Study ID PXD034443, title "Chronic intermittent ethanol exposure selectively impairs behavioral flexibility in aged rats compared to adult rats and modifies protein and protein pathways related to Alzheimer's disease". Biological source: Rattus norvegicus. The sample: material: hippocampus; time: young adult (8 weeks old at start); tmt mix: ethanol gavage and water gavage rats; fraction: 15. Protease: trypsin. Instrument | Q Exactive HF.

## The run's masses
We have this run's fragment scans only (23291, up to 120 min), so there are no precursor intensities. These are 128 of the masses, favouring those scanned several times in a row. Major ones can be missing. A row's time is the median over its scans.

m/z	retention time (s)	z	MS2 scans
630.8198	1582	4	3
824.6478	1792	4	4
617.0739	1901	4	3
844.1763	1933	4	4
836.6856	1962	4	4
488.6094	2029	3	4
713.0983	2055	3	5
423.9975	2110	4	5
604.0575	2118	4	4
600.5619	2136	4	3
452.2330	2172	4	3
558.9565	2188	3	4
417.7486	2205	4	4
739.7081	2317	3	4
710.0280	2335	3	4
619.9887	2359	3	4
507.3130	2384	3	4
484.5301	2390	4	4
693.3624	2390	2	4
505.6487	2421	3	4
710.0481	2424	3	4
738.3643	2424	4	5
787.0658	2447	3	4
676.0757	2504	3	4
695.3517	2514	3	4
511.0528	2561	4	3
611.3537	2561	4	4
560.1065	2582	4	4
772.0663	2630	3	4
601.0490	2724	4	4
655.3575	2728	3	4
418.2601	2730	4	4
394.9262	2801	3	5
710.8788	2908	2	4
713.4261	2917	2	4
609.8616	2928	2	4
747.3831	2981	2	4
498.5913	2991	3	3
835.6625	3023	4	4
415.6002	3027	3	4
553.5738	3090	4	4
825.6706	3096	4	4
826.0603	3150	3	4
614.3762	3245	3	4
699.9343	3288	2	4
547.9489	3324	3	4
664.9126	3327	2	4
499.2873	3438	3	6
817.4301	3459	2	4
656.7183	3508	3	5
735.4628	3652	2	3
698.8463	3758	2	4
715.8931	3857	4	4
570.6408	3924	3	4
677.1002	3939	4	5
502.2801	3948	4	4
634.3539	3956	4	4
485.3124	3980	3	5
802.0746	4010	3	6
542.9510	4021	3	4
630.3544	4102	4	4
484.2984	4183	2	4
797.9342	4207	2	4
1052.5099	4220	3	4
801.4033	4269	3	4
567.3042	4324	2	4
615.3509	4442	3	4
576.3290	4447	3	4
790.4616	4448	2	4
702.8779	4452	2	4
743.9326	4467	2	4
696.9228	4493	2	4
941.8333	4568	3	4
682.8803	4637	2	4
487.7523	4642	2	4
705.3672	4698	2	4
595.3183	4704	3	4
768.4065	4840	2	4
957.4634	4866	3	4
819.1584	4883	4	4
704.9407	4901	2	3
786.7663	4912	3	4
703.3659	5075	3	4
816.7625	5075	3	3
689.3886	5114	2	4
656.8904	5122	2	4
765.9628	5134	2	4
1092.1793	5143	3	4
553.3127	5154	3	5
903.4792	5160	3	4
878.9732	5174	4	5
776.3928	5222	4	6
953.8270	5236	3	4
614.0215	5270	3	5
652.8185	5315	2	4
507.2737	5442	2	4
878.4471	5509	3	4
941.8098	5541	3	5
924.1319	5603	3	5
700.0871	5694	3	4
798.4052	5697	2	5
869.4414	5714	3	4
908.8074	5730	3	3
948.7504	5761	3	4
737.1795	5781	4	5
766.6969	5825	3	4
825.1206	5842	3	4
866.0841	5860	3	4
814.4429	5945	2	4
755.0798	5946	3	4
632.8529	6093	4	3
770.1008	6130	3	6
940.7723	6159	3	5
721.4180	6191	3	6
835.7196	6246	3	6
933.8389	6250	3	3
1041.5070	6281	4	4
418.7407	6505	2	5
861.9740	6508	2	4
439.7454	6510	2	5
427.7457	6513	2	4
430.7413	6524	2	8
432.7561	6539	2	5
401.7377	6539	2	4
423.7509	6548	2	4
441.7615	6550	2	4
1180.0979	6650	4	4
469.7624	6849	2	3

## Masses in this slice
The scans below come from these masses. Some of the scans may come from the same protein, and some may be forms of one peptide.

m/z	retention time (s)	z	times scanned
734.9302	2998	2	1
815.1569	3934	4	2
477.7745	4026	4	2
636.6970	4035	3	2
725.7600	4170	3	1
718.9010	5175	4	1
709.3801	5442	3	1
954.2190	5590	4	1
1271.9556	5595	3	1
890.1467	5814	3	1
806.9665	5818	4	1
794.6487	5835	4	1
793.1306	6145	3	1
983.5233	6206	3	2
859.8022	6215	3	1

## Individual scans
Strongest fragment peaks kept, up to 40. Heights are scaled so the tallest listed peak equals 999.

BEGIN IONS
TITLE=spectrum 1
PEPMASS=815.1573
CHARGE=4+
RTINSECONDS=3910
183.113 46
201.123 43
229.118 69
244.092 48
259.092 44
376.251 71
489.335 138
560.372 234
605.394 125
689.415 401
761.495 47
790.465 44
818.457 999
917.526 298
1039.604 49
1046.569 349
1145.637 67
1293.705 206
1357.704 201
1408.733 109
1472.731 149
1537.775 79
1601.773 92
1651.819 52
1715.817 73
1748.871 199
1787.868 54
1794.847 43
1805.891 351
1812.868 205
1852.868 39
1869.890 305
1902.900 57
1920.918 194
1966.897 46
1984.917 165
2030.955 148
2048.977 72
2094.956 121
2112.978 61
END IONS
Assignment: (+304.21)-ALAEEVEVQDGPNEDGNM(+15.99)FMRPGK(+304.21)
Match probability: 0.95
Other possibilities: none in contention
Ions assigned:
- y3 +PGK(+304.21), 605.394
- y4 +R, 761.495
- y6 +FM, 1039.604
- y9 +GNM(+15.99), 1357.704
- y10 +D, 1472.731
- y11 +E, 1601.773
- y12 +N, 1715.817
- y13 +P, 1812.868
- y14 +G, 1869.890
- y15 +D, 1984.917
- y16 +Q, 2112.978
- b1 +(+304.21)-A, 376.251
- b2 +L, 489.335
- b3 +A, 560.372
- b4 +E, 689.415
- b5 +E, 818.457
- b6 +V, 917.526
- b7 +E, 1046.569
- b8 +V, 1145.637
- y9-CH4SO, 1293.705
- y10-CH4SO, 1408.733
- y11-CH4SO, 1537.775
- y12-CH4SO, 1651.819
- y13-CH4SO, 1748.871
- y13-H2O, 1794.847
- y14-CH4SO, 1805.891
- y14-NH3, 1852.868
- y15-CH4SO, 1920.918
- y15-H2O, 1966.897
- y16-CH4SO, 2048.977
- y16-H2O, 2094.956
- a5, 790.465
- int(EV-CO), 201.123
- int(EV), 229.118
- int(QD), 244.092
- int(EE), 259.092

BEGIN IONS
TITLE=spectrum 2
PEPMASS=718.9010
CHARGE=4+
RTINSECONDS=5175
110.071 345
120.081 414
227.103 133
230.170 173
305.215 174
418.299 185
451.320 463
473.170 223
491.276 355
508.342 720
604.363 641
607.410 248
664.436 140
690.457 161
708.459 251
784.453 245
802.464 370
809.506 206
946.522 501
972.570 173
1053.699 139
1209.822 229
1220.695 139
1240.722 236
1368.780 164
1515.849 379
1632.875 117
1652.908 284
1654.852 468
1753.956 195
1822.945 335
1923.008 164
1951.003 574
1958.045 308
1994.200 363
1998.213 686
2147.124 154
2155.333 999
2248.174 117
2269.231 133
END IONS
Assignment: not identified

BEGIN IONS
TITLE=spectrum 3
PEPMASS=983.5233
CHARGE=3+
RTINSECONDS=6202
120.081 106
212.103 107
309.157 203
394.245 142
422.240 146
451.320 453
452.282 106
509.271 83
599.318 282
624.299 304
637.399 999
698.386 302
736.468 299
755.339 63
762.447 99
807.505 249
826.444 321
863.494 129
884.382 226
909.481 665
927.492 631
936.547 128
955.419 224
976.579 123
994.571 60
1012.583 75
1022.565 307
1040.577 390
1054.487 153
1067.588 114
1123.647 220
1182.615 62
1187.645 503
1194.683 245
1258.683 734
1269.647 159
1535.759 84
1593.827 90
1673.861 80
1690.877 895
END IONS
Assignment: (+304.21)-FM(+15.99)VQTIFAPPNISDMEAVWK(+304.21)
Match probability: 0.99
Other possibilities: none in contention
Ions assigned:
- y1 +K(+304.21), 451.320
- y2 +W, 637.399
- y3 +V, 736.468
- y4 +A, 807.505
- y5 +E, 936.547
- y6 +M, 1067.588
- y7 +D, 1182.615
- y8 +S, 1269.647
- y11 +PNI, 1593.827
- y12 +P, 1690.877
- b1 +(+304.21)-F, 452.282
- b2 +M(+15.99), 599.318
- b3 +V, 698.386
- b4 +Q, 826.444
- b5 +T, 927.492
- b6 +I, 1040.577
- b7 +F, 1187.645
- b8 +A, 1258.683
- y12-NH3, 1673.861
- b4-CH4SO, 762.447
- b5-CH4SO, 863.494
- b5-H2O, 909.481
- b6-CH4SO, 976.579
- b6-H2O, 1022.565
- b7-CH4SO, 1123.647
- b8-CH4SO, 1194.683
- a6, 1012.583
- int(PN), 212.103
- int(PPN), 309.157
- int(PPNI), 422.240
- int(PPNIS), 509.271
- int(PPNISD), 624.299
- immonium F, 120.081

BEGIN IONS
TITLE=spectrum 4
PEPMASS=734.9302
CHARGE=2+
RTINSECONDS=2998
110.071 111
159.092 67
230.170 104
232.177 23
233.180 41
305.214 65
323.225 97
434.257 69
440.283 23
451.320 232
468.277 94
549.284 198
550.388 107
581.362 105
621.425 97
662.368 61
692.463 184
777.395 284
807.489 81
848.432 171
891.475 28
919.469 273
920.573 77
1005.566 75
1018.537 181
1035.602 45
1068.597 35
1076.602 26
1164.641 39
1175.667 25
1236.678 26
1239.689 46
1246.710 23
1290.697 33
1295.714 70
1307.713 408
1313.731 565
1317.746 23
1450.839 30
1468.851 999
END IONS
Assignment: (+304.21)-EDIDAAVK(+304.21)
Match probability: 0.99
Other possibilities: none in contention
Ions assigned:
- y1 +K(+304.21), 451.320
- y2 +V, 550.388
- y3 +A, 621.425
- y4 +A, 692.463
- y5 +D, 807.489
- y6 +I, 920.573
- y7 +D, 1035.602
- b1 +(+304.21)-E, 434.257
- b2 +D, 549.284
- b3 +I, 662.368
- b4 +D, 777.395
- b5 +A, 848.432
- b6 +A, 919.469
- b7 +V, 1018.537
- a6, 891.475
- precursor, 1468.851
- cleaved tag, 305.214

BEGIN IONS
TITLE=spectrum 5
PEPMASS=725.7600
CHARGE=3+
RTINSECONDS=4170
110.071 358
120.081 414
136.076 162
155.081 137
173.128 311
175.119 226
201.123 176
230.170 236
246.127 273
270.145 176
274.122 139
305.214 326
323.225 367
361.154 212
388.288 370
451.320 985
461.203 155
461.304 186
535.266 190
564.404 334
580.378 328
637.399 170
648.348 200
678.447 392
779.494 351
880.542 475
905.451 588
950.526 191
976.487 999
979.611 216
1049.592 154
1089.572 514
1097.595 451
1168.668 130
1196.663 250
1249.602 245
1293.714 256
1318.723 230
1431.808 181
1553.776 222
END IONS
Assignment: FK(+304.21)GPFTDVVTTNLK(+304.21)
Match probability: 0.99
Other possibilities: none in contention
Ions assigned:
- y1 +K(+304.21), 451.320
- y2 +L, 564.404
- y3 +N, 678.447
- y4 +T, 779.494
- y5 +T, 880.542
- y6 +V, 979.611
- b2 +FK(+304.21), 580.378
- b3 +G, 637.399
- b7, 1097.595
- b8 +V, 1196.663
- a8, 1168.668
- int(PFTD), 461.203
- immonium F, 120.081
- cleaved tag, 305.214

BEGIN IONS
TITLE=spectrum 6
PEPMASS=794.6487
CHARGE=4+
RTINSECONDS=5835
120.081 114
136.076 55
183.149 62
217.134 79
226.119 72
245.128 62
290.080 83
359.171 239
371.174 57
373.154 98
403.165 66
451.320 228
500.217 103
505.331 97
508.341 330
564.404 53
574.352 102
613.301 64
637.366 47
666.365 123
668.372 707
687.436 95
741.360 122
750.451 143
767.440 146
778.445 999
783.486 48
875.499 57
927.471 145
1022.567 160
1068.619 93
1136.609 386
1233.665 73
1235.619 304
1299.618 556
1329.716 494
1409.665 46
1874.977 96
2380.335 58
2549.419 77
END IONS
Assignment: (+304.21)-SLC(+57.02)IPFNPLC(+57.02)ELQPGAM(+15.99)C(+57.02)VC(+57.02)GK(+304.21)
Match probability: 0.98
Other possibilities: none in contention
Ions assigned:
- y1 +K(+304.21), 451.320
- y2 +G, 508.341
- y3 +C(+57.02), 668.372
- y4 +V, 767.440
- y5 +C(+57.02), 927.471
- y9, 1299.618
- b2 +(+304.21)-SL, 505.331
- b4 +C(+57.02)I, 778.445
- b5 +P, 875.499
- b6 +F, 1022.567
- b7 +N, 1136.609
- b8 +P, 1233.665
- y9-CH4SO, 1235.619
- b9-NH3, 1329.716
- a3, 637.366
- a4, 750.451
- int(PF-CO), 217.134
- int(QP), 226.119
- int(PF), 245.128
- int(C(+57.02)E), 290.080
- int(PFN), 359.171
- int(C(+57.02)IP), 371.174
- int(PGAM(+15.99)), 373.154
- int(LC(+57.02)E), 403.165
- int(PLC(+57.02)E), 500.217
- int(PLC(+57.02)EL), 613.301
- int(PLC(+57.02)ELQ), 741.360
- immonium F, 120.081

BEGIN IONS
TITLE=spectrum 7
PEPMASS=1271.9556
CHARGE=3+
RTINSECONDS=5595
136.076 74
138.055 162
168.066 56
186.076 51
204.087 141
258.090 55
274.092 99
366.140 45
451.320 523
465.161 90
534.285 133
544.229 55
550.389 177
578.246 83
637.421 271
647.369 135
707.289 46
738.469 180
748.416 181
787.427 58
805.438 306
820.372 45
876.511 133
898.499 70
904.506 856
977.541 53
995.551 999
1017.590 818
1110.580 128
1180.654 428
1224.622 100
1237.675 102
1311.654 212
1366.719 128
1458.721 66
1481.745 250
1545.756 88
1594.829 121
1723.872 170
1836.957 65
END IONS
Assignment: (+304.21)-NDLTGVLYGEDIEISDTESFSNDPC(+57.02)TSVK(+304.21)
Match probability: 0.99
Other possibilities: none in contention
Ions assigned:
- y1 +K(+304.21), 451.320
- y2 +V, 550.389
- y3 +S, 637.421
- y4 +T, 738.469
- y5 +C(+57.02), 898.499
- y6 +P, 995.551
- y7 +D, 1110.580
- y8 +N, 1224.622
- y9 +S, 1311.654
- y10 +F, 1458.721
- y11 +S, 1545.756
- b2 +(+304.21)-ND, 534.285
- b3 +L, 647.369
- b4 +T, 748.416
- b5 +G, 805.438
- b6 +V, 904.506
- b7 +L, 1017.590
- b8 +Y, 1180.654
- b9 +G, 1237.675
- b10 +E, 1366.719
- b11 +D, 1481.745
- b12 +I, 1594.829
- b13 +E, 1723.872
- b14 +I, 1836.957
- y6-H2O, 977.541
- b5-H2O, 787.427
- a6, 876.511
- int(PC(+57.02)), 258.090
- int(YGED), 465.161
- immonium Y, 136.076

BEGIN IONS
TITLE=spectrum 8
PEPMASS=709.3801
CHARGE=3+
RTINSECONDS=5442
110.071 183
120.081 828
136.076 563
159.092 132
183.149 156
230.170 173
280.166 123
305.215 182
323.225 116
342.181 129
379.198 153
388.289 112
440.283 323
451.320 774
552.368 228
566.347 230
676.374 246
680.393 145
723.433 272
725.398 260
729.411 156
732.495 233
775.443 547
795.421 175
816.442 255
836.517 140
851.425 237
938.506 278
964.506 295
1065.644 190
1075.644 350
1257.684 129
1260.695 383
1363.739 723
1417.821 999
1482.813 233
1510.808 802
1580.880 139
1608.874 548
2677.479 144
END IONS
Assignment: (+304.21)-NAWVYMLDNYTK(+304.21)
Match probability: 0.90
Other possibilities: none in contention
Ions assigned:
- y1 +K(+304.21), 451.320
- y2 +T, 552.368
- b3 +(+304.21)-NAW, 676.374
- b4 +V, 775.443
- b5 +Y, 938.506
- immonium Y, 136.076
- immonium W, 159.092
- cleaved tag, 305.215

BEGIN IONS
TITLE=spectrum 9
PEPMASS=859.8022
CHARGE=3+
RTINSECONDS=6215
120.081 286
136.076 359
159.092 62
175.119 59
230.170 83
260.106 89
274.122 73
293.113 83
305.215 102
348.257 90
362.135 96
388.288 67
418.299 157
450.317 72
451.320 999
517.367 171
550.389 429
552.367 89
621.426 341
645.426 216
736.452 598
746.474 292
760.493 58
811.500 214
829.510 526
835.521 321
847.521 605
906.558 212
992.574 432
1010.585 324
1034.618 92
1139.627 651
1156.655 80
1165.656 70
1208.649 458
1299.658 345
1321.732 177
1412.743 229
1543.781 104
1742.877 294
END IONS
Assignment: (+304.21)-LVQTTYEC(+57.02)LMQAVDAVK(+304.21)
Match probability: 0.99
Other possibilities: none in contention
Ions assigned:
- y1 +K(+304.21), 451.320
- y2 +V, 550.389
- y3 +A, 621.426
- y4 +D, 736.452
- y5 +V, 835.521
- y6 +A, 906.558
- y7 +Q, 1034.618
- y8 +M, 1165.656
- b1 +(+304.21)-L, 418.299
- b2 +V, 517.367
- b3 +Q, 645.426
- b4 +T, 746.474
- b5 +T, 847.521
- b6 +Y, 1010.585
- b7 +E, 1139.627
- b8 +C(+57.02), 1299.658
- b9 +L, 1412.743
- b10 +M, 1543.781
- b12 +QA, 1742.877
- b5-H2O, 829.510
- b6-H2O, 992.574
- int(MQ), 260.106
- int(C(+57.02)L), 274.122
- int(YE), 293.113
- immonium Y, 136.076
- cleaved tag, 305.215

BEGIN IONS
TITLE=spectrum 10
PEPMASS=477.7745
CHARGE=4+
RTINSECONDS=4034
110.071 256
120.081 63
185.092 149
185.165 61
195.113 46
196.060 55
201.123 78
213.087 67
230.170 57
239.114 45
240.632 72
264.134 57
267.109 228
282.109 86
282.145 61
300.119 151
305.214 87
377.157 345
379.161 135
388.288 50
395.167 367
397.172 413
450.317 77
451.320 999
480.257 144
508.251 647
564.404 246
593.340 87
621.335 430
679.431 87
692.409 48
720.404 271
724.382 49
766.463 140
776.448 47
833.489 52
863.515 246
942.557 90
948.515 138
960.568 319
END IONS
Assignment: HEQILVLDPPSDLK(+304.21)
Match probability: 0.99
Other possibilities: none in contention
Ions assigned:
- y1 +K(+304.21), 451.320
- y2 +L, 564.404
- y3 +D, 679.431
- y4 +S, 766.463
- y5 +P, 863.515
- y6 +P, 960.568
- b2 +HE, 267.109
- b3 +Q, 395.167
- b4 +I, 508.251
- b5 +L, 621.335
- b6 +V, 720.404
- b7 +L, 833.489
- b8 +D, 948.515
- y6-H2O, 942.557
- y10-NH3²⁺, 692.409
- b3-H2O, 377.157
- a2, 239.114
- a4, 480.257
- a5, 593.340
- int(PS), 185.092
- int(PP), 195.113
- int(DP), 213.087
- int(PPS-H2O), 264.134
- int(PSD-H2O), 282.109
- int(PPS), 282.145
- int(PSD), 300.119
- int(DPPS), 397.172
- immonium H, 110.071
- cleaved tag, 305.214

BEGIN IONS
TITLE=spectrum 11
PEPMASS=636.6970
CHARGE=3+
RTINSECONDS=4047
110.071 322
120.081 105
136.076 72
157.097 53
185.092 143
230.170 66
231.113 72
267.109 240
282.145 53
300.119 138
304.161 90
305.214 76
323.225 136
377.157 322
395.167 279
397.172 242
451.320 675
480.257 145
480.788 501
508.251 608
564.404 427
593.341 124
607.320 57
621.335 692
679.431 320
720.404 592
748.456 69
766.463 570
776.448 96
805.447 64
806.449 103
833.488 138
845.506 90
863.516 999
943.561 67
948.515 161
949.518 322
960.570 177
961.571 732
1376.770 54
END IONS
The same neutral mass as scan 10, at another charge and at about the same time. The peaks in common include that scan's b7, b8, y1, y2, y3, y4, y5 and y6.
Assignment: HEQILVLDPPSDLK(+304.21)
Match probability: 0.99
Other possibilities: none in contention
Ions assigned:
- y1 +K(+304.21), 451.320
- y2 +L, 564.404
- y3 +D, 679.431
- y4 +S, 766.463
- y5 +P, 863.516
- y6 +P, 960.570
- y6²⁺, 480.788
- b2 +HE, 267.109
- b3 +Q, 395.167
- b4 +I, 508.251
- b5 +L, 621.335
- b6 +V, 720.404
- b7 +L, 833.488
- b8 +D, 948.515
- y4-H2O, 748.456
- y5-H2O, 845.506
- b3-H2O, 377.157
- a4, 480.257
- a5, 593.341
- int(PS-CO), 157.097
- int(PS), 185.092
- int(PPS), 282.145
- int(PSD), 300.119
- int(DPPS), 397.172
- immonium H, 110.071
- cleaved tag, 305.214

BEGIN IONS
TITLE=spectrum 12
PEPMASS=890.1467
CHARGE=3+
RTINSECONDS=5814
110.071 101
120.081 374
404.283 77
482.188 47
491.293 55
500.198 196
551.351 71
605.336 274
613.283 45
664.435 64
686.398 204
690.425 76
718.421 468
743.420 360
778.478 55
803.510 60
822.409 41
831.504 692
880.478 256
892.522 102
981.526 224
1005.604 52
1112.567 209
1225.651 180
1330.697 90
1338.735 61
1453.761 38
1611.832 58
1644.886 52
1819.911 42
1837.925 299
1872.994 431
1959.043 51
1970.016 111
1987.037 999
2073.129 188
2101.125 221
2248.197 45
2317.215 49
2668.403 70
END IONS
Assignment: (+304.21)-WNLIPEGTDILMTHGPPLGFR
Match probability: 0.99
Other possibilities: none in contention
Ions assigned:
- y6, 686.398
- y7 +G, 743.420
- y8 +H, 880.478
- y9 +T, 981.526
- y10 +M, 1112.567
- y11 +L, 1225.651
- y12 +I, 1338.735
- y13 +D, 1453.761
- y15 +GT, 1611.832
- y17 +PE, 1837.925
- b1 +(+304.21)-W, 491.293
- b2 +N, 605.336
- b3 +L, 718.421
- b4 +I, 831.504
- b9, 1330.697
- y17-H2O, 1819.911
- a3, 690.425
- a4, 803.510
- int(PEGTD), 500.198
- int(PEGTDI), 613.283
- immonium H, 110.071
- immonium F, 120.081

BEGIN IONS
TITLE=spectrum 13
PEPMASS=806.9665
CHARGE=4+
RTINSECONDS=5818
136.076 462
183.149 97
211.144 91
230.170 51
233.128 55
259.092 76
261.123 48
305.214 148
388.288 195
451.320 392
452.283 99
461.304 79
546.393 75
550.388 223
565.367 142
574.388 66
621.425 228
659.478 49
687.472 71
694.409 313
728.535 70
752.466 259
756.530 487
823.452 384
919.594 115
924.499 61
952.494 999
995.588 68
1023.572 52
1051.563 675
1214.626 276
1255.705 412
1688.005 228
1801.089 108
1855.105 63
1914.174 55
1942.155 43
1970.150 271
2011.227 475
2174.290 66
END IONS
Assignment: (+304.21)-FLEEEVYPLLK(+304.21)PYGSVMAVK(+304.21)
Match probability: 0.99
Other possibilities: none in contention
Ions assigned:
- y1 +K(+304.21), 451.320
- y2 +V, 550.388
- y3 +A, 621.425
- y4 +M, 752.466
- y7 +GSV, 995.588
- y9 +PY, 1255.705
- y10 +K(+304.21), 1688.005
- y11 +L, 1801.089
- y12 +L, 1914.174
- y13 +P, 2011.227
- y14 +Y, 2174.290
- b1 +(+304.21)-F, 452.283
- b2 +L, 565.367
- b3 +E, 694.409
- b4 +E, 823.452
- b5 +E, 952.494
- b6 +V, 1051.563
- b7 +Y, 1214.626
- b11, 1970.150
- a5, 924.499
- a6, 1023.572
- a11, 1942.155
- int(PL-CO), 183.149
- int(PL), 211.144
- int(YP-CO), 233.128
- int(EE), 259.092
- int(YP), 261.123
- int(LK(+304.21)), 546.393
- int(LLK(+304.21)), 659.478
- int(PLLK(+304.21)), 756.530
- immonium Y, 136.076
- cleaved tag, 305.214

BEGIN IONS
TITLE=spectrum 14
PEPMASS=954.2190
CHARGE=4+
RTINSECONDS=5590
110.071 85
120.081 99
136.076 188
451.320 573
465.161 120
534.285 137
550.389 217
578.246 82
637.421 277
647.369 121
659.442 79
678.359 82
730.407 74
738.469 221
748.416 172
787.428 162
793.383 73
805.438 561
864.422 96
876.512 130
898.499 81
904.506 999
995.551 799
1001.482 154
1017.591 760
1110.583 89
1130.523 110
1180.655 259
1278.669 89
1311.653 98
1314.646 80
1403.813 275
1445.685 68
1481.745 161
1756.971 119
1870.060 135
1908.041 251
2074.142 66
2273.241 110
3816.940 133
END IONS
The same neutral mass as scan 7, in a different charge state and at about the same time. The peaks in common include scan 7's y1, y2, y3, y4, y5, y6, y7 and y9.
Assignment: (+304.21)-NDLTGVLYGEDIEISDTESFSNDPC(+57.02)TSVK(+304.21)
Match probability: 0.99
Other possibilities: none in contention
Ions assigned:
- y1 +K(+304.21), 451.320
- y2 +V, 550.389
- y3 +S, 637.421
- y4 +T, 738.469
- y5 +C(+57.02), 898.499
- y6 +P, 995.551
- y7 +D, 1110.583
- y9 +SN, 1311.653
- b2 +(+304.21)-ND, 534.285
- b3 +L, 647.369
- b4 +T, 748.416
- b5 +G, 805.438
- b6 +V, 904.506
- b7 +L, 1017.591
- b8 +Y, 1180.655
- b11 +GED, 1481.745
- b4-H2O, 730.407
- b5-H2O, 787.428
- a6, 876.512
- int(YGED), 465.161
- immonium F, 120.081
- immonium Y, 136.076

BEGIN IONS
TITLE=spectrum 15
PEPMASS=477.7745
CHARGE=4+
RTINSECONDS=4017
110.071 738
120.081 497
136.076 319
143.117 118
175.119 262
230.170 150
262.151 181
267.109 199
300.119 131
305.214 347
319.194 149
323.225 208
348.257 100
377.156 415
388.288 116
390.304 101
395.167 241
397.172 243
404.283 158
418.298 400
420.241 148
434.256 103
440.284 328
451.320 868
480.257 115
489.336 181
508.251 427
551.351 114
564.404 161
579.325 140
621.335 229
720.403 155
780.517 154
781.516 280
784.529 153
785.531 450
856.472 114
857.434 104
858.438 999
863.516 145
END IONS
Same precursor as scan 10 and at about the same time. The peaks in common include scan 10's b2, b3, b4, b5, b6, y1, y2 and y5.
Assignment: HEQILVLDPPSDLK(+304.21)
Match probability: 0.99
Other possibilities: none in contention
Ions assigned:
- y1 +K(+304.21), 451.320
- y2 +L, 564.404
- y5 +PSD, 863.516
- b2 +HE, 267.109
- b3 +Q, 395.167
- b4 +I, 508.251
- b5 +L, 621.335
- b6 +V, 720.403
- b3-H2O, 377.156
- a4, 480.257
- int(PSD), 300.119
- int(DPPS), 397.172
- immonium H, 110.071
- cleaved tag, 305.214

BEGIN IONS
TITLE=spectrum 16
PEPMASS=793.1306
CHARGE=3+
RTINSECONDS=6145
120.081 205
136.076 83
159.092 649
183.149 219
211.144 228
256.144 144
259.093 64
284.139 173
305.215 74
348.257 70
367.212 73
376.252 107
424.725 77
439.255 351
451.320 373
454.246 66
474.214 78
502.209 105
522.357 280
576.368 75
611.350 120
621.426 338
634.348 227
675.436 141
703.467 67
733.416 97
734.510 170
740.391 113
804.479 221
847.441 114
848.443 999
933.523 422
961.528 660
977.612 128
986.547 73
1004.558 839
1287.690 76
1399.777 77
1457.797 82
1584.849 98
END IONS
Assignment: (+304.21)-AVTVEEAPWLGWIVAK(+304.21)
Match probability: 0.99
Other possibilities: none in contention
Ions assigned:
- y1 +K(+304.21), 451.320
- y2 +A, 522.357
- y3 +V, 621.426
- y4 +I, 734.510
- y6 +GW, 977.612
- b1 +(+304.21)-A, 376.252
- b3 +VT, 576.368
- b4 +V, 675.436
- b5 +E, 804.479
- b6 +E, 933.523
- b7 +A, 1004.558
- b9 +PW, 1287.690
- b11 +LG, 1457.797
- b7-H2O, 986.547
- a1, 348.257
- int(PW-CO), 256.144
- int(EE), 259.093
- int(PW), 284.139
- int(PWLG), 454.246
- immonium W, 159.092
- cleaved tag, 305.215

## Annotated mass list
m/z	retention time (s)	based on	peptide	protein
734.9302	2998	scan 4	(+304.21)-EDIDAAVK(+304.21)	Eprs1
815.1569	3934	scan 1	(+304.21)-ALAEEVEVQDGPNEDGNM(+15.99)FMRPGK(+304.21)	Cyc1
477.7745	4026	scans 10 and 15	HEQILVLDPPSDLK(+304.21)	Vapa
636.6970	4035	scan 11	HEQILVLDPPSDLK(+304.21)	Vapa
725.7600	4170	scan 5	FK(+304.21)GPFTDVVTTNLK(+304.21)	Vapa
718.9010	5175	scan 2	unlabelled	-
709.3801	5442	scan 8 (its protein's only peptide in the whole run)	(+304.21)-NAWVYMLDNYTK(+304.21)	Msmo1 (rests on one peptide)
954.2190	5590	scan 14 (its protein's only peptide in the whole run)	(+304.21)-NDLTGVLYGEDIEISDTESFSNDPC(+57.02)TSVK(+304.21)	Gabbr2 (rests on one peptide)
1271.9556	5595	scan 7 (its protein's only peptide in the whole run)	(+304.21)-NDLTGVLYGEDIEISDTESFSNDPC(+57.02)TSVK(+304.21)	Gabbr2 (rests on one peptide)
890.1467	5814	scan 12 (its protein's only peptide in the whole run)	(+304.21)-WNLIPEGTDILMTHGPPLGFR	Mpped2 (rests on one peptide)
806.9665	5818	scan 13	(+304.21)-FLEEEVYPLLK(+304.21)PYGSVMAVK(+304.21)	Adsl
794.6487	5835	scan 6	(+304.21)-SLC(+57.02)IPFNPLC(+57.02)ELQPGAM(+15.99)C(+57.02)VC(+57.02)GK(+304.21)	Eprs1
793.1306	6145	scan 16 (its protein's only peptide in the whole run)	(+304.21)-AVTVEEAPWLGWIVAK(+304.21)	Lpgat1 (rests on one peptide)
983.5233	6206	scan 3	(+304.21)-FM(+15.99)VQTIFAPPNISDMEAVWK(+304.21)	Vapa
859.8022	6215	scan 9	(+304.21)-LVQTTYEC(+57.02)LMQAVDAVK(+304.21)	Metap1

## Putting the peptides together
- Scans 3, 5, 10, 11 and 15: 3 peptides of Vesicle-associated membrane protein-associated protein A (Vapa, Q9Z270). These scans cover residues 11-38 and 95-114 of its 249 residues.
- Scans 4 and 6: 2 peptides of Bifunctional glutamate/proline--tRNA ligase (Eprs1, A0A8I6GJ92). These scans cover residues 782-789 and 1485-1506 of its 1519 residues.